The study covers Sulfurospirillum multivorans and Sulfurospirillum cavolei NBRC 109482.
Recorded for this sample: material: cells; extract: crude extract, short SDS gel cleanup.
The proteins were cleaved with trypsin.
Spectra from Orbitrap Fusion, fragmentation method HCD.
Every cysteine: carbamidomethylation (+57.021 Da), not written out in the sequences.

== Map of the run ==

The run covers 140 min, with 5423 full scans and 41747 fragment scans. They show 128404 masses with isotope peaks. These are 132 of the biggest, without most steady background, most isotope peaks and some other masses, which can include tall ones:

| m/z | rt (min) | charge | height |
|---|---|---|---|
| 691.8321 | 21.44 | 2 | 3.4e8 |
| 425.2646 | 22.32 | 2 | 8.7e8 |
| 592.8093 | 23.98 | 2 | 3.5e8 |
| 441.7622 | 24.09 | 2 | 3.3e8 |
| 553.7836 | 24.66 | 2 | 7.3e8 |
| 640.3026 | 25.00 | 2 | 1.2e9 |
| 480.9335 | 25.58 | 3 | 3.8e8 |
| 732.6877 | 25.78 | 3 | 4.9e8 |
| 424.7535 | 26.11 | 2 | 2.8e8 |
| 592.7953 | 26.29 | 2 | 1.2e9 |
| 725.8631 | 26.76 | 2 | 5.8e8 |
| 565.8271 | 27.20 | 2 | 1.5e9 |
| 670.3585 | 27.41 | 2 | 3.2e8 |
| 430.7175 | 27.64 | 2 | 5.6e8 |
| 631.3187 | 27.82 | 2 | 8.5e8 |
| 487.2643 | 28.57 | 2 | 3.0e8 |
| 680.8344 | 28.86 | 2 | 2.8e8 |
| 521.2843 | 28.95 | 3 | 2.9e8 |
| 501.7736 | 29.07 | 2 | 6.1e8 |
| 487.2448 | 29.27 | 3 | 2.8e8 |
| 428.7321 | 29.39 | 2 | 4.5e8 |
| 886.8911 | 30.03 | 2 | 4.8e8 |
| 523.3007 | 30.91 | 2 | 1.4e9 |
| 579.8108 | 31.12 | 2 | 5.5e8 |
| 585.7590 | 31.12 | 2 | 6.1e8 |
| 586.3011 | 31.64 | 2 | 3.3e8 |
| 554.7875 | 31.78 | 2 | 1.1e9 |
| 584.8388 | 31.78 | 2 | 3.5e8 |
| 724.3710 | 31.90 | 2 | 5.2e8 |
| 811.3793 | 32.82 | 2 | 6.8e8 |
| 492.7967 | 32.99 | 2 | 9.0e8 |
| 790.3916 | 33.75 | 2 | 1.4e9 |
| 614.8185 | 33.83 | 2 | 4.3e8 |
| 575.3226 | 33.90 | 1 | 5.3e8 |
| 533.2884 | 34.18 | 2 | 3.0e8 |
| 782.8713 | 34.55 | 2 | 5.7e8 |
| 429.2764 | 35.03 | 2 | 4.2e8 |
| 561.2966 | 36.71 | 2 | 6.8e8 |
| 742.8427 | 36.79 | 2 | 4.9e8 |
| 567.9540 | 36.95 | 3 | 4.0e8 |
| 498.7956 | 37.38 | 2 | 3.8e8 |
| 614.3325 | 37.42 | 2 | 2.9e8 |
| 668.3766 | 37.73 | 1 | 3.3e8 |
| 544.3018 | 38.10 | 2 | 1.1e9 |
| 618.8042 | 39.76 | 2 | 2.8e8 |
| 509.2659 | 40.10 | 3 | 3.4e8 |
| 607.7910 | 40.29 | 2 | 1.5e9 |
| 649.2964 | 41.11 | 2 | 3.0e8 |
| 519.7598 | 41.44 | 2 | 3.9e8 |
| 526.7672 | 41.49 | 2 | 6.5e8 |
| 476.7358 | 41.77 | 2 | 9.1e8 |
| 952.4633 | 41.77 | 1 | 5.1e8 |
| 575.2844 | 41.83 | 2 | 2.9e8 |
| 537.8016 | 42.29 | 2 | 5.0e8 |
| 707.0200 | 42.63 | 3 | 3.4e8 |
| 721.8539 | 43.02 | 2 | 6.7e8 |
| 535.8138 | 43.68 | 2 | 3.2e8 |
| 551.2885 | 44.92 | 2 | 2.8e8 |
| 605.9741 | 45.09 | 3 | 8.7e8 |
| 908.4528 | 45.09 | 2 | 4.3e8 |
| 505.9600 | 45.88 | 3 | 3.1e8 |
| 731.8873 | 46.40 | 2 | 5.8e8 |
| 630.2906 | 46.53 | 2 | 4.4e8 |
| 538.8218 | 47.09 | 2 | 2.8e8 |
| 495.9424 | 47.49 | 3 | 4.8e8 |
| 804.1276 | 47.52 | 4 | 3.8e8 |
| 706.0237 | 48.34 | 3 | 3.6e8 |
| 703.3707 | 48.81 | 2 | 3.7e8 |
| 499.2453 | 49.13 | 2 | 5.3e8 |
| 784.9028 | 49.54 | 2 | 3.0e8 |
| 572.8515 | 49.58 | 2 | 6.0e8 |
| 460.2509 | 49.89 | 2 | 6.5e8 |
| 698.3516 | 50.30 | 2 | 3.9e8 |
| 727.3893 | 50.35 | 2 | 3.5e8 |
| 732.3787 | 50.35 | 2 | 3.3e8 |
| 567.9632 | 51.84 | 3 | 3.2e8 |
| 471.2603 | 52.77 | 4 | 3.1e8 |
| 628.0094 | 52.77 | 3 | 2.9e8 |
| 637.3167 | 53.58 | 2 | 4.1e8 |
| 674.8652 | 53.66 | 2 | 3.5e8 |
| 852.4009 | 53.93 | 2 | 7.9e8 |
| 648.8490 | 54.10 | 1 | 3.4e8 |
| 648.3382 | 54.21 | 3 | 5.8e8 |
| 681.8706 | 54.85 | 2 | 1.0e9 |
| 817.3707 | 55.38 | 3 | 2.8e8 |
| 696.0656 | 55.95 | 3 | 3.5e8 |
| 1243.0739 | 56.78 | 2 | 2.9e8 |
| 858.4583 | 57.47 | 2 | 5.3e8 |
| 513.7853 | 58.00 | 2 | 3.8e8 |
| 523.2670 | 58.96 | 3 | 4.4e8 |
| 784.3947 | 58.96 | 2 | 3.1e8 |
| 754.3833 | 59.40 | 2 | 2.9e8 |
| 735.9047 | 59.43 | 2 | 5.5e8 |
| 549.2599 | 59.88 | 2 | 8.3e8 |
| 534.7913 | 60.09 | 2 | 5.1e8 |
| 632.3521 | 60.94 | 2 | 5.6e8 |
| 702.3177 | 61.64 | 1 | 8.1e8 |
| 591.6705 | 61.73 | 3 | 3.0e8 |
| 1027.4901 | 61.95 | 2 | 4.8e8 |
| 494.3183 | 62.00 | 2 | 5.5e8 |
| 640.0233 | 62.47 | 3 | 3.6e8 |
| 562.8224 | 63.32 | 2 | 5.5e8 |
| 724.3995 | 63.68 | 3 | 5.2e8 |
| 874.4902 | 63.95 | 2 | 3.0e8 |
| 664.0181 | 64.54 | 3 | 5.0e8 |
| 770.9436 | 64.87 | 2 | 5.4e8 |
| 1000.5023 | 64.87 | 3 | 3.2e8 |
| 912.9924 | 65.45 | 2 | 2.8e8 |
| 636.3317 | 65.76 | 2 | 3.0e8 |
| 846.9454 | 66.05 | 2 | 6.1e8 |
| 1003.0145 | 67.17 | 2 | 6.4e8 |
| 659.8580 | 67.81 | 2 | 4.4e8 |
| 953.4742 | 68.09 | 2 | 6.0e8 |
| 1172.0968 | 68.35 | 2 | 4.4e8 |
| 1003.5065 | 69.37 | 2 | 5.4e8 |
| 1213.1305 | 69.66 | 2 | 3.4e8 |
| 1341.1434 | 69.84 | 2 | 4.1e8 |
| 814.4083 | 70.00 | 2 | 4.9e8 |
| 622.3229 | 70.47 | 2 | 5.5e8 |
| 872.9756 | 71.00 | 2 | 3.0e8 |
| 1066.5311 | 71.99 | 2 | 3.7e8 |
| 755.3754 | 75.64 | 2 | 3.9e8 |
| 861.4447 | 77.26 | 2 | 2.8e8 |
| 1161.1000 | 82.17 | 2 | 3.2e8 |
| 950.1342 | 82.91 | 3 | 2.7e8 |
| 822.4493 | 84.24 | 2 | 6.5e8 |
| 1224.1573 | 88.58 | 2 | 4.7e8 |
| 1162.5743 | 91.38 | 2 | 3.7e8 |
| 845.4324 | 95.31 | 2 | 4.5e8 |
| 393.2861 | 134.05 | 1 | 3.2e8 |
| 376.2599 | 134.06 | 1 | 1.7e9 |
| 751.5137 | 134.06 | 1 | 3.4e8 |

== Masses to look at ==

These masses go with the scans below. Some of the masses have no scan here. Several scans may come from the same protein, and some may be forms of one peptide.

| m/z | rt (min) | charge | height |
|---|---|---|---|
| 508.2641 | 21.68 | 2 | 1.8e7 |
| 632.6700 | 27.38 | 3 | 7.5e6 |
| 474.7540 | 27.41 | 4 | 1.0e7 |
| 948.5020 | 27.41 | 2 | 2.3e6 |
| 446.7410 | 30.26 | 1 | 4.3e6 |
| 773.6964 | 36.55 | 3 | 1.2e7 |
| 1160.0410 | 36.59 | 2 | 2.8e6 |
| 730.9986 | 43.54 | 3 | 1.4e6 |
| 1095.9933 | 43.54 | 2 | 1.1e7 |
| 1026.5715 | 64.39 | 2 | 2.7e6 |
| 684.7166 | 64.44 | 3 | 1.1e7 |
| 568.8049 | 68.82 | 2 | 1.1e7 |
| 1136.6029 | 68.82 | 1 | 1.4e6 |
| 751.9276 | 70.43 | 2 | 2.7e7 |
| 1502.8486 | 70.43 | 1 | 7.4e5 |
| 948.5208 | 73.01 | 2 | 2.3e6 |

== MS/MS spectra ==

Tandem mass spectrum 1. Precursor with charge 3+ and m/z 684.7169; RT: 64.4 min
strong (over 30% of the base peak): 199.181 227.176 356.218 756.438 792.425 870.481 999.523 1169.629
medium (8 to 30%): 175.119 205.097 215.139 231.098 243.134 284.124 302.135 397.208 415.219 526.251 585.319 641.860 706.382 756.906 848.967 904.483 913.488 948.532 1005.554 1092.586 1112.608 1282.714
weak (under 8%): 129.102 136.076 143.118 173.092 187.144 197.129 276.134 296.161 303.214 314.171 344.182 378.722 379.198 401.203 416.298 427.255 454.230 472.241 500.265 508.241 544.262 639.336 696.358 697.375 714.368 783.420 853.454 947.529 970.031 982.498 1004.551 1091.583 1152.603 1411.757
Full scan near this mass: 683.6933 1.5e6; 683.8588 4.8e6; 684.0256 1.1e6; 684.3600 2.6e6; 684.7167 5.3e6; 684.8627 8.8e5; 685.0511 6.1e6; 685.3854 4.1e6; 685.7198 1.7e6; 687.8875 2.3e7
Matched peaks:
m/z 175.119: y1 +R
m/z 303.214: y2 +K
m/z 416.298: y3 +L
m/z 756.438: y6 +PNE
m/z 378.722: y6^2
m/z 870.481: y7 +N
m/z 999.523: y8 +E
m/z 500.265: y8^2
m/z 1112.608: y9 +I
m/z 1169.629: y10 +G
m/z 585.319: y10^2
m/z 1282.714: y11 +L
m/z 641.860: y11^2
m/z 1411.757: y12 +E
m/z 706.382: y12^2
m/z 756.906: y13^2 +T
m/z 792.425: y14^2 +A
m/z 848.967: y15^2 +I
m/z 913.488: y16^2 +E
m/z 970.031: y17^2 +L
m/z 227.176: b2 +LL
m/z 356.218: b3 +E
m/z 853.454: y7-NH3
m/z 982.498: y8-NH3
m/z 1152.603: y10-NH3
m/z 697.375: y12-H2O^2
m/z 783.420: y14-H2O^2
m/z 904.483: y16-H2O^2
m/z 199.181: a2
m/z 173.092: AT internal
m/z 215.139: LE-CO internal
m/z 231.098: TE internal
m/z 243.134: LE internal
m/z 284.124: ATE-H2O internal
m/z 296.161: EIA-H2O internal
m/z 302.135: ATE internal
m/z 314.171: EIA internal
m/z 344.182: TEL internal
m/z 401.203: TELG internal
m/z 415.219: EIAT internal
m/z 427.255: LEIA internal
m/z 454.230: IENP internal
Shortlist: {"LLEIATELGIENPNELKR": 0.99}

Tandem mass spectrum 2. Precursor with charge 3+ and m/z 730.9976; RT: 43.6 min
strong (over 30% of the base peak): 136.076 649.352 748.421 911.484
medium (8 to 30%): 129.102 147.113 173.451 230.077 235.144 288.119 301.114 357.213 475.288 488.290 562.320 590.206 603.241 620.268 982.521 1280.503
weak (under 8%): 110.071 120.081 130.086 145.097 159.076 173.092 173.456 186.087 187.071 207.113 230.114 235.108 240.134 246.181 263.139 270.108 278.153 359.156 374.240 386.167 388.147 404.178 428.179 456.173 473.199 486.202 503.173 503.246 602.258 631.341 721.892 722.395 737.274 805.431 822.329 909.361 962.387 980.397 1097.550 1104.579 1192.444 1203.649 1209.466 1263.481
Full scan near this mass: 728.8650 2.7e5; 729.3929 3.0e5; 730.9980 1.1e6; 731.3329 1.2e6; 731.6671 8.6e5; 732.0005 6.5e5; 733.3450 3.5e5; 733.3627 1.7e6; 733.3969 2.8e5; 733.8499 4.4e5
Matched peaks:
m/z 147.113: y1 +K
m/z 246.181: y2 +V
m/z 374.240: y3 +Q
m/z 475.288: y4 +T
m/z 562.320: y5 +S
m/z 649.352: y6 +S
m/z 748.421: y7 +V
m/z 911.484: y8 +Y
m/z 982.521: y9 +A
m/z 1097.550: y10 +D
m/z 173.092: b2 +AT
m/z 288.119: b3 +D
m/z 359.156: b4 +A
m/z 473.199: b5 +N
m/z 620.268: b6 +F
m/z 822.329: b8 +SD
m/z 909.361: b9 +S
m/z 980.397: b10 +A
m/z 1209.466: b12 +ND
m/z 1280.503: b13 +A
m/z 129.102: y1-H2O
m/z 130.086: y1-NH3
m/z 357.213: y3-NH3
m/z 631.341: y6-H2O
m/z 270.108: b3-H2O
m/z 456.173: b5-NH3
m/z 602.258: b6-H2O
m/z 603.241: b6-NH3
m/z 962.387: b10-H2O
m/z 1192.444: b12-NH3
m/z 1263.481: b13-NH3
m/z 145.097: a2
m/z 159.076: SA internal
m/z 186.087: AN internal
m/z 187.071: DA internal
m/z 207.113: FS-CO internal
m/z 230.077: ND internal
m/z 230.114: TQ internal
m/z 235.108: FS internal
m/z 235.144: YV-CO internal
m/z 263.139: YV internal
m/z 301.114: DAN internal
m/z 388.147: DSAN internal
m/z 404.178: SSTQ internal
m/z 120.081: F immonium
m/z 136.076: Y immonium
Shortlist: {"ATDANFSDSANDAYVSSTQVK": 0.99}

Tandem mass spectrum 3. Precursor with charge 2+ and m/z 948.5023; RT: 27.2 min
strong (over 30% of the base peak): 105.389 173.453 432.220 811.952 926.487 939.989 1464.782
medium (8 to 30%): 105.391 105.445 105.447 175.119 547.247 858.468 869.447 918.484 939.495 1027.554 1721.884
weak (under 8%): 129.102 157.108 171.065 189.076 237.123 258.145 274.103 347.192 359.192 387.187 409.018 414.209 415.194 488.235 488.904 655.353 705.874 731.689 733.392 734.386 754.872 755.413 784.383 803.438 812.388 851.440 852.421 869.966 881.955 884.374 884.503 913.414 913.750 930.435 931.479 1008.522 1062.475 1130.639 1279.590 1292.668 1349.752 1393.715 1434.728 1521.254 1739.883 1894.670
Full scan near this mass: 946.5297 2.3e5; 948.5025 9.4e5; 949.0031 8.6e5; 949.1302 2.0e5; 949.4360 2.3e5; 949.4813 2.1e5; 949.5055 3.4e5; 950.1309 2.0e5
Matched peaks:
m/z 175.119: y1 +R
m/z 432.220: y3 +QE
m/z 547.247: y4 +D
m/z 869.447: y7 +PPK
m/z 655.353: y11^2
m/z 705.874: y12^2 +T
m/z 755.413: y13^2 +V
m/z 811.952: y14^2 +I
m/z 274.103: b3 +TGD
m/z 387.187: b4 +I
m/z 1027.554: b10
m/z 1349.752: b13 +PPK
m/z 1464.782: b14 +D
m/z 1721.884: b16 +QE
m/z 157.108: y1-H2O
m/z 414.209: y3-H2O
m/z 415.194: y3-NH3
m/z 851.440: y7-H2O
m/z 852.421: y7-NH3
m/z 1008.522: y8-NH3
m/z 1292.668: y11-NH3
m/z 1393.715: y12-NH3
m/z 803.438: y14-NH3^2
m/z 359.192: a4
m/z 939.495: p-H2O^2
m/z 939.989: p-NH3^2
m/z 258.145: VTG internal
Shortlist: {"TGDIVTGQVRPPKDQER": 0.99}

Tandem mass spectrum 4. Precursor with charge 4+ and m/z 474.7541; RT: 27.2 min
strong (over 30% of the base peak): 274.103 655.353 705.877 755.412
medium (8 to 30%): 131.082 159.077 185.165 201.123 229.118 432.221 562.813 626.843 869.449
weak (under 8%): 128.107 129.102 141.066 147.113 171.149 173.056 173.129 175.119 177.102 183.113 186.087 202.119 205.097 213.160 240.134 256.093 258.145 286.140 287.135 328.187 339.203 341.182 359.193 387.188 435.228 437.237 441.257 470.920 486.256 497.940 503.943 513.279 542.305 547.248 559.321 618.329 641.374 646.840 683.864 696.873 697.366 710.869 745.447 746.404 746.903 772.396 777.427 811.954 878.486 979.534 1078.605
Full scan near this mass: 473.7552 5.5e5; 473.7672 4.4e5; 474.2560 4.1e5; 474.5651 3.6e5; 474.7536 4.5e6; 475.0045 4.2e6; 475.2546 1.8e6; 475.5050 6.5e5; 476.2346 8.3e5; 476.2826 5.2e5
Same neutral mass as scan 3, at another charge and at about the same time. The peaks in common include that scan's y1, y3, y4, y7, y11^2, y12^2, y13^2 and y14^2.
Matched peaks:
m/z 175.119: y1 +R
m/z 432.221: y3 +QE
m/z 547.248: y4 +D
m/z 869.449: y7 +PPK
m/z 435.228: y7^2
m/z 513.279: y8^2 +R
m/z 626.843: y10^2 +QV
m/z 655.353: y11^2 +G
m/z 437.237: y11^3
m/z 705.877: y12^2 +T
m/z 470.920: y12^3
m/z 755.412: y13^2 +V
m/z 503.943: y13^3
m/z 811.954: y14^2 +I
m/z 159.077: b2 +TG
m/z 274.103: b3 +D
m/z 387.188: b4 +I
m/z 486.256: b5 +V
m/z 562.813: b11^2
m/z 287.135: y2-NH3
m/z 618.329: y10-NH3^2
m/z 646.840: y11-NH3^2
m/z 696.873: y12-H2O^2
m/z 697.366: y12-NH3^2
m/z 746.404: y13-H2O^2
m/z 746.903: y13-NH3^2
m/z 141.066: b2-H2O
m/z 256.093: b3-H2O
m/z 131.082: a2
m/z 359.193: a4
m/z 173.056: GD internal
m/z 173.129: VT-CO internal
m/z 183.113: VT-H2O internal
m/z 185.165: IV-CO internal
m/z 186.087: GQ internal
m/z 201.123: VT internal
m/z 213.160: IV internal
m/z 229.118: DI internal
m/z 240.134: VTG-H2O internal
m/z 258.145: VTG internal
m/z 286.140: GDI internal
m/z 328.187: DIV internal
m/z 341.182: PKD internal
m/z 441.257: GQVR internal
Shortlist: {"TGDIVTGQVRPPKDQER": 0.99}

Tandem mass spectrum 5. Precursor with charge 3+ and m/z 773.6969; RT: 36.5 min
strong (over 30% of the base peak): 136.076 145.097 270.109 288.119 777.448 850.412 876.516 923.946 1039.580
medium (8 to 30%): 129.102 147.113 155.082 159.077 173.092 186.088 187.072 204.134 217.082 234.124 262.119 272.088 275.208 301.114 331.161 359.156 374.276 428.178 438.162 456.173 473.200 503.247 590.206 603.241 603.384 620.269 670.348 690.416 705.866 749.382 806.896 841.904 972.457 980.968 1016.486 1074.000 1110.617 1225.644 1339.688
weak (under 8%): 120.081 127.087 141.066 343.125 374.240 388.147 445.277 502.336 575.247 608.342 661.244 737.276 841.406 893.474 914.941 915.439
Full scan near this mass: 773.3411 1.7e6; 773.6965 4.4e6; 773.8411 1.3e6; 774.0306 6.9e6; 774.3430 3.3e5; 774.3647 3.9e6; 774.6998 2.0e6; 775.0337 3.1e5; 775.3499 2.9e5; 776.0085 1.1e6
Relative to scan 2, the neutral mass is about 128.10 Da heavier. The peaks in common include scan 2's b2, b3, b4, b5, b6 and y1. Shifted by that mass: scan 2's y2 to 374.276 (y3 here), y3 to 502.336 (y4 here), y4 to 603.384 (y5 here), y5 to 690.416 (y6 here), y6 to 777.448 (y7 here).
Matched peaks:
m/z 147.113: y1 +K
m/z 275.208: y2 +K
m/z 374.276: y3 +V
m/z 502.336: y4 +Q
m/z 603.384: y5 +T
m/z 690.416: y6 +S
m/z 777.448: y7 +S
m/z 876.516: y8 +V
m/z 1039.580: y9 +Y
m/z 1110.617: y10 +A
m/z 1225.644: y11 +D
m/z 1339.688: y12 +N
m/z 670.348: y12^2
m/z 705.866: y13^2 +A
m/z 749.382: y14^2 +S
m/z 806.896: y15^2 +D
m/z 850.412: y16^2 +S
m/z 923.946: y17^2 +F
m/z 980.968: y18^2 +N
m/z 1016.486: y19^2 +A
m/z 1074.000: y20^2 +D
m/z 173.092: b2 +AT
m/z 288.119: b3 +D
m/z 359.156: b4 +A
m/z 473.200: b5 +N
m/z 620.269: b6 +F
m/z 129.102: y1-H2O
m/z 841.406: y16-H2O^2
m/z 841.904: y16-NH3^2
m/z 914.941: y17-H2O^2
m/z 915.439: y17-NH3^2
m/z 972.457: y18-NH3^2
m/z 155.082: b2-H2O
m/z 270.109: b3-H2O
m/z 456.173: b5-NH3
m/z 603.241: b6-NH3
m/z 145.097: a2
m/z 331.161: a4
m/z 141.066: SA-H2O internal
m/z 159.077: SA internal
m/z 186.088: AN internal
m/z 187.072: DA internal
m/z 217.082: TD internal
m/z 234.124: NF-CO internal
m/z 262.119: NF internal
m/z 301.114: DAN internal
m/z 388.147: DSAN internal
m/z 120.081: F immonium
m/z 136.076: Y immonium
Shortlist: {"ATDANFSDSANDAYVSSTQVKK": 0.99}

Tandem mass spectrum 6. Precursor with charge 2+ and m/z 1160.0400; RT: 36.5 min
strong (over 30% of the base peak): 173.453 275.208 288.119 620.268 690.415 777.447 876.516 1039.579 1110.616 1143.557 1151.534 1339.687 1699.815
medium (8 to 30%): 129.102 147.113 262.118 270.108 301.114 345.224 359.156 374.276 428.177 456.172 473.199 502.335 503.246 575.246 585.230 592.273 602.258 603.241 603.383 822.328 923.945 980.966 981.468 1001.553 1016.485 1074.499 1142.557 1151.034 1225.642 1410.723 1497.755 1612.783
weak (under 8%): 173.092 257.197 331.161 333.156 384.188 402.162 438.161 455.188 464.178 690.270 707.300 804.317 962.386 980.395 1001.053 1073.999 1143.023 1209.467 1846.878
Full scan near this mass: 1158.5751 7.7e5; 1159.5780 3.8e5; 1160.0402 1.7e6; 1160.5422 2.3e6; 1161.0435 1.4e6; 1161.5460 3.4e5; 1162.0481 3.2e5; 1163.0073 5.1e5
The same neutral mass as scan 5, at another charge and at about the same time. Recurring here: that scan's y9, y10, y11, y12, y17^2, y18^2, y19^2 and y20^2.
Matched peaks:
m/z 147.113: y1 +K
m/z 275.208: y2 +K
m/z 374.276: y3 +V
m/z 502.335: y4 +Q
m/z 603.383: y5 +T
m/z 690.415: y6 +S
m/z 777.447: y7 +S
m/z 876.516: y8 +V
m/z 1039.579: y9 +Y
m/z 1110.616: y10 +A
m/z 1225.642: y11 +D
m/z 1339.687: y12 +N
m/z 1410.723: y13 +A
m/z 1497.755: y14 +S
m/z 1612.783: y15 +D
m/z 1699.815: y16 +S
m/z 1846.878: y17 +F
m/z 923.945: y17^2
m/z 980.966: y18^2 +N
m/z 1016.485: y19^2 +A
m/z 1073.999: y20^2 +D
m/z 173.092: b2 +AT
m/z 288.119: b3 +D
m/z 359.156: b4 +A
m/z 473.199: b5 +N
m/z 620.268: b6 +F
m/z 707.300: b7 +S
m/z 822.328: b8 +D
m/z 980.395: b10 +SA
m/z 1209.467: b12 +ND
m/z 129.102: y1-H2O
m/z 257.197: y2-H2O
m/z 270.108: b3-H2O
m/z 455.188: b5-H2O
m/z 456.172: b5-NH3
m/z 602.258: b6-H2O
m/z 603.241: b6-NH3
m/z 690.270: b7-NH3
m/z 804.317: b8-H2O
m/z 962.386: b10-H2O
m/z 331.161: a4
m/z 592.273: a6
m/z 1151.034: p-H2O^2
m/z 1151.534: p-NH3^2
m/z 262.118: NF internal
m/z 301.114: DAN internal
m/z 333.156: ANF internal
m/z 402.162: TDAN internal
m/z 464.178: NFSD internal
m/z 981.468: y18^2 iso1
m/z 1074.499: y20^2 iso1
Shortlist: {"ATDANFSDSANDAYVSSTQVKK": 0.99}

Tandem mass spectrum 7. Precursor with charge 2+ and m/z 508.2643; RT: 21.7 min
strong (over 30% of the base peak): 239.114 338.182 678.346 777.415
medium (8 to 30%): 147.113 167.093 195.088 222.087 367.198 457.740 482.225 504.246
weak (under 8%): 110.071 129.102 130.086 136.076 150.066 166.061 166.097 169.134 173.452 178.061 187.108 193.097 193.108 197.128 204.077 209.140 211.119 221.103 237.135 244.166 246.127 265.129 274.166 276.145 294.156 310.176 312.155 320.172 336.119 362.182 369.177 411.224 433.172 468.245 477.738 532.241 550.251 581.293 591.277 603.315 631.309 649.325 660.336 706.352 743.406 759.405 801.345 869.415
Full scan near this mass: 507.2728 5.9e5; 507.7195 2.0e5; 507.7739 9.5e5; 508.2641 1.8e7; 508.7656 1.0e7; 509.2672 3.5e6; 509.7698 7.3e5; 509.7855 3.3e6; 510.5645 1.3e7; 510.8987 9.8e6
Matched peaks:
m/z 147.113: y1 +K
m/z 310.176: y2 +Y
m/z 367.198: y3 +G
m/z 482.225: y4 +D
m/z 581.293: y5 +V
m/z 678.346: y6 +P
m/z 777.415: y7 +V
m/z 457.740: y8^2 +H
m/z 239.114: b2 +TH
m/z 338.182: b3 +V
m/z 649.325: b6 +PVD
m/z 706.352: b7 +G
m/z 869.415: b8 +Y
m/z 129.102: y1-H2O
m/z 130.086: y1-NH3
m/z 660.336: y6-H2O
m/z 759.405: y7-H2O
m/z 221.103: b2-H2O
m/z 320.172: b3-H2O
m/z 211.119: a2
m/z 169.134: VP-CO internal
m/z 197.128: VP internal
m/z 209.140: HV-CO internal
m/z 237.135: HV internal
m/z 312.155: PVD internal
m/z 336.119: DGY internal
m/z 369.177: PVDG internal
m/z 411.224: VPVD internal
m/z 532.241: PVDGY internal
m/z 110.071: H immonium
m/z 136.076: Y immonium
Shortlist: {"THVPVDGYK": 0.99}

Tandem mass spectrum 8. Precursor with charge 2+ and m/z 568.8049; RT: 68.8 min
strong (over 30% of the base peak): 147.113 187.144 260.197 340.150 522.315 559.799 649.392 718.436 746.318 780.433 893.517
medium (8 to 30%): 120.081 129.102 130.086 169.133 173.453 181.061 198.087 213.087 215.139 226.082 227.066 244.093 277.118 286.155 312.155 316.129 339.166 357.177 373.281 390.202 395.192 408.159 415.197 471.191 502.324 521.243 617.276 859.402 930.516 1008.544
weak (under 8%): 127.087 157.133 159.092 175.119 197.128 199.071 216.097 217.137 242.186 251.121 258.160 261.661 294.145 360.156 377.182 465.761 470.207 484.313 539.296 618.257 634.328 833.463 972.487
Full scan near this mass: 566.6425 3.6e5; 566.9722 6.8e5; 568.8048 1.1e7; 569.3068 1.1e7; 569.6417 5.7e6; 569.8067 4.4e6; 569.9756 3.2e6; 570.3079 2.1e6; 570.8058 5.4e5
Matched peaks:
m/z 147.113: y1 +K
m/z 260.197: y2 +L
m/z 373.281: y3 +I
m/z 502.324: y4 +E
m/z 649.392: y5 +F
m/z 780.433: y6 +M
m/z 893.517: y7 +L
m/z 1008.544: y8 +D
m/z 244.093: b2 +QD
m/z 357.177: b3 +L
m/z 129.102: y1-H2O
m/z 130.086: y1-NH3
m/z 242.186: y2-H2O
m/z 484.313: y4-H2O
m/z 226.082: b2-H2O
m/z 227.066: b2-NH3
m/z 339.166: b3-H2O
m/z 340.150: b3-NH3
m/z 470.207: b4-H2O
m/z 471.191: b4-NH3
m/z 617.276: b5-H2O
m/z 618.257: b5-NH3
m/z 746.318: b6-H2O
m/z 859.402: b7-H2O
m/z 972.487: b8-H2O
m/z 216.097: a2
m/z 559.799: p-H2O^2
m/z 277.118: FE internal
m/z 360.156: DLM internal
m/z 390.202: FEI internal
m/z 408.159: MFE internal
m/z 521.243: LMFE internal
m/z 120.081: F immonium
Shortlist: {"QDLMFEILK": 0.99}
Probably mixed in: TIVWEFPDPVPLHR (3+, m/z 569.31): y1 175.119, b2 215.139, y4 522.315, y6 718.436, y7 833.463, y8 930.516

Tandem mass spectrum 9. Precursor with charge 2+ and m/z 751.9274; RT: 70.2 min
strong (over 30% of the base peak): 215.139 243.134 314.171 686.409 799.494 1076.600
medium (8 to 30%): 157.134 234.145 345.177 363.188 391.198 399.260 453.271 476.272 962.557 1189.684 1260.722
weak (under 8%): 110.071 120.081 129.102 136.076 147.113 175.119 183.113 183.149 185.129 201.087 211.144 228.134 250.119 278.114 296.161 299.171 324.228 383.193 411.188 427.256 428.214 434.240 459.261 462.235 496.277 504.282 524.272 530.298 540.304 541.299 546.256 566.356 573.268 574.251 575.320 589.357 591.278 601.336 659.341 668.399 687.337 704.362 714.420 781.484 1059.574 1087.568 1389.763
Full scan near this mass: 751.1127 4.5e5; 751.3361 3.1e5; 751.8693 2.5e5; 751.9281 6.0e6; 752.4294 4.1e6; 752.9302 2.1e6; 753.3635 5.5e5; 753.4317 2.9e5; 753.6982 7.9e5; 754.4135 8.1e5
Matched peaks:
m/z 147.113: y1 +K
m/z 234.145: y2 +S
m/z 363.188: y3 +E
m/z 476.272: y4 +I
m/z 589.357: y5 +L
m/z 686.409: y6 +P
m/z 799.494: y7 +L
m/z 962.557: y8 +Y
m/z 1076.600: y9 +N
m/z 1189.684: y10 +I
m/z 1260.722: y11 +A
m/z 1389.763: y12 +E
m/z 243.134: b2 +IE
m/z 314.171: b3 +A
m/z 427.256: b4 +I
m/z 541.299: b5 +N
m/z 704.362: b6 +Y
m/z 129.102: y1-H2O
m/z 345.177: y3-H2O
m/z 668.399: y6-H2O
m/z 781.484: y7-H2O
m/z 1059.574: y9-NH3
m/z 296.161: b3-H2O
m/z 524.272: b5-NH3
m/z 687.337: b6-NH3
m/z 215.139: a2
m/z 399.260: a4
m/z 157.134: AI-CO internal
m/z 183.149: LP-CO internal
m/z 185.129: AI internal
m/z 201.087: EA internal
m/z 211.144: LP internal
m/z 228.134: IN internal
m/z 250.119: NY-CO internal
m/z 278.114: NY internal
m/z 299.171: AIN internal
m/z 324.228: LPL internal
m/z 391.198: INY internal
m/z 428.214: EAIN internal
m/z 453.271: PLIE internal
m/z 462.235: AINY internal
m/z 504.282: INYL internal
m/z 540.304: PLIES internal
m/z 136.076: Y immonium
Shortlist: {"IEAINYLPLIESK": 0.99}

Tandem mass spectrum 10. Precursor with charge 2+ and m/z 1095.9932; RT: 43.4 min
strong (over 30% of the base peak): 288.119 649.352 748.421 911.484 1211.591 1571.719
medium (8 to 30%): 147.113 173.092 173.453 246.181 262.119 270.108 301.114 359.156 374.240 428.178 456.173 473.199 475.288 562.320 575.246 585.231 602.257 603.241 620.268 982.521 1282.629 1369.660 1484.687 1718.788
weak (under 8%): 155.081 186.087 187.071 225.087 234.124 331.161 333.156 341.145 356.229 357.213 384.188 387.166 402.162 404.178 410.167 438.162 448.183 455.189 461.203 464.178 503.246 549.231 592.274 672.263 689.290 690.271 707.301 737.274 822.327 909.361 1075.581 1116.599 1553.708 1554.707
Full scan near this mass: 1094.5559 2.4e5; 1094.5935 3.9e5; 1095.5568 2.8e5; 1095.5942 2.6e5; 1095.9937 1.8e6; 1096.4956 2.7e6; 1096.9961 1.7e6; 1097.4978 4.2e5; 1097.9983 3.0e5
The same neutral mass as scan 2, in a different charge state and at about the same time. The peaks in common include that scan's y2, y3, y4, y5, y6, y7, y8 and y9.
Matched peaks:
m/z 147.113: y1 +K
m/z 246.181: y2 +V
m/z 374.240: y3 +Q
m/z 475.288: y4 +T
m/z 562.320: y5 +S
m/z 649.352: y6 +S
m/z 748.421: y7 +V
m/z 911.484: y8 +Y
m/z 982.521: y9 +A
m/z 1211.591: y11 +ND
m/z 1282.629: y12 +A
m/z 1369.660: y13 +S
m/z 1484.687: y14 +D
m/z 1571.719: y15 +S
m/z 1718.788: y16 +F
m/z 173.092: b2 +AT
m/z 288.119: b3 +D
m/z 359.156: b4 +A
m/z 473.199: b5 +N
m/z 620.268: b6 +F
m/z 707.301: b7 +S
m/z 822.327: b8 +D
m/z 909.361: b9 +S
m/z 356.229: y3-H2O
m/z 357.213: y3-NH3
m/z 1553.708: y15-H2O
m/z 155.081: b2-H2O
m/z 270.108: b3-H2O
m/z 341.145: b4-H2O
m/z 455.189: b5-H2O
m/z 456.173: b5-NH3
m/z 602.257: b6-H2O
m/z 603.241: b6-NH3
m/z 689.290: b7-H2O
m/z 690.271: b7-NH3
m/z 331.161: a4
m/z 592.274: a6
m/z 186.087: AN internal
m/z 187.071: DA internal
m/z 234.124: NF-CO internal
m/z 262.119: NF internal
m/z 301.114: DAN internal
m/z 333.156: ANF internal
m/z 402.162: TDAN internal
m/z 404.178: SSTQ internal
m/z 448.183: DANF internal
m/z 464.178: NFSD internal
m/z 1554.707: y15-H2O iso1
Shortlist: {"ATDANFSDSANDAYVSSTQVK": 0.99}

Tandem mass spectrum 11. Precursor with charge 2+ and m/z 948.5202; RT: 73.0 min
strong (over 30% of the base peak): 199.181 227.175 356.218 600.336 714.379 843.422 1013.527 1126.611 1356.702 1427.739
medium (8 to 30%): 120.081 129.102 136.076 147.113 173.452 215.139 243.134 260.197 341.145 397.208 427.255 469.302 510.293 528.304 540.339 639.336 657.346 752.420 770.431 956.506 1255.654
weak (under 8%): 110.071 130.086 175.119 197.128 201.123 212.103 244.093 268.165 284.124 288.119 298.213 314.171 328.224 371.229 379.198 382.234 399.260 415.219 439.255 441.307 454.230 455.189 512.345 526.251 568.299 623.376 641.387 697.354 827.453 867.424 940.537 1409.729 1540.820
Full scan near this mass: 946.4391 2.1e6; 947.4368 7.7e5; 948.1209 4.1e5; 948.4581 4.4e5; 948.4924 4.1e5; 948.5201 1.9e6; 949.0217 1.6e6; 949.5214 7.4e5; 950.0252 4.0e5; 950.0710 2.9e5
Against scan 1, the neutral mass is about 156.10 Da lighter. The peaks in common include that scan's b2 and b3. Moved by the same mass: scan 1's y2 to 147.113 (y1 here), y3 to 260.197 (y2 here), y6 to 600.336 (y5 here), y7 to 714.379 (y6 here), y8 to 843.422 (y7 here).
Matched peaks:
m/z 147.113: y1 +K
m/z 260.197: y2 +L
m/z 600.336: y5 +PNE
m/z 714.379: y6 +N
m/z 843.422: y7 +E
m/z 956.506: y8 +I
m/z 1013.527: y9 +G
m/z 1126.611: y10 +L
m/z 1255.654: y11 +E
m/z 1356.702: y12 +T
m/z 1427.739: y13 +A
m/z 1540.820: y14 +I
m/z 227.175: b2 +LL
m/z 356.218: b3 +E
m/z 469.302: b4 +I
m/z 540.339: b5 +A
m/z 641.387: b6 +T
m/z 770.431: b7 +E
m/z 940.537: b9 +LG
m/z 129.102: y1-H2O
m/z 130.086: y1-NH3
m/z 371.229: y3-H2O
m/z 697.354: y6-NH3
m/z 1409.729: y13-H2O
m/z 623.376: b6-H2O
m/z 752.420: b7-H2O
m/z 199.181: a2
m/z 328.224: a3
m/z 441.307: a4
m/z 512.345: a5
m/z 212.103: NP internal
m/z 215.139: LE-CO internal
m/z 243.134: LE internal
m/z 244.093: EN internal
m/z 314.171: EIA internal
m/z 341.145: ENP internal
m/z 415.219: EIAT internal
m/z 427.255: LEIA internal
m/z 454.230: IENP internal
m/z 455.189: ENPN internal
Shortlist: {"LLEIATELGIENPNELK": 0.99}

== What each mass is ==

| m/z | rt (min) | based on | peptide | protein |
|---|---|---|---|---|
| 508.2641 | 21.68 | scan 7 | THVPVDGYK | rho |
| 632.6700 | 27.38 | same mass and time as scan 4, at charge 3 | TGDIVTGQVRPPKDQER | rho |
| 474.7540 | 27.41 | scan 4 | TGDIVTGQVRPPKDQER | rho |
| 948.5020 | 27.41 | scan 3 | TGDIVTGQVRPPKDQER | rho |
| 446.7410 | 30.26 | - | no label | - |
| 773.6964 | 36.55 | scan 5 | ATDANFSDSANDAYVSSTQVKK | rho |
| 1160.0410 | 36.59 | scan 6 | ATDANFSDSANDAYVSSTQVKK | rho |
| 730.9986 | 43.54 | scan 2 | ATDANFSDSANDAYVSSTQVK | rho |
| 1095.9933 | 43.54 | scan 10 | ATDANFSDSANDAYVSSTQVK | rho |
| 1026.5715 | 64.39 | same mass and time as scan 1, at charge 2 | LLEIATELGIENPNELKR | rho |
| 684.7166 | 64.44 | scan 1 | LLEIATELGIENPNELKR | rho |
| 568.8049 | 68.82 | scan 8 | QDLMFEILK | rho |
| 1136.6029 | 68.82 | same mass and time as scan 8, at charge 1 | QDLMFEILK | rho |
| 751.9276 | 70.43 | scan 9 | IEAINYLPLIESK | rho |
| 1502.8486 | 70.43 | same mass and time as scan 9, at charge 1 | IEAINYLPLIESK | rho |
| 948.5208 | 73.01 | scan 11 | LLEIATELGIENPNELK | rho |

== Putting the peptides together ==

- Scans 1, 2, 3, 4, 5, 6, 7, 8, 9, 10 and 11: 8 peptides of Transcription termination factor Rho (rho, A0AA86AJW6). These scans cover residues 50-58, 70-96, 123-144, 149-165 and 172-184 of its 471 residues.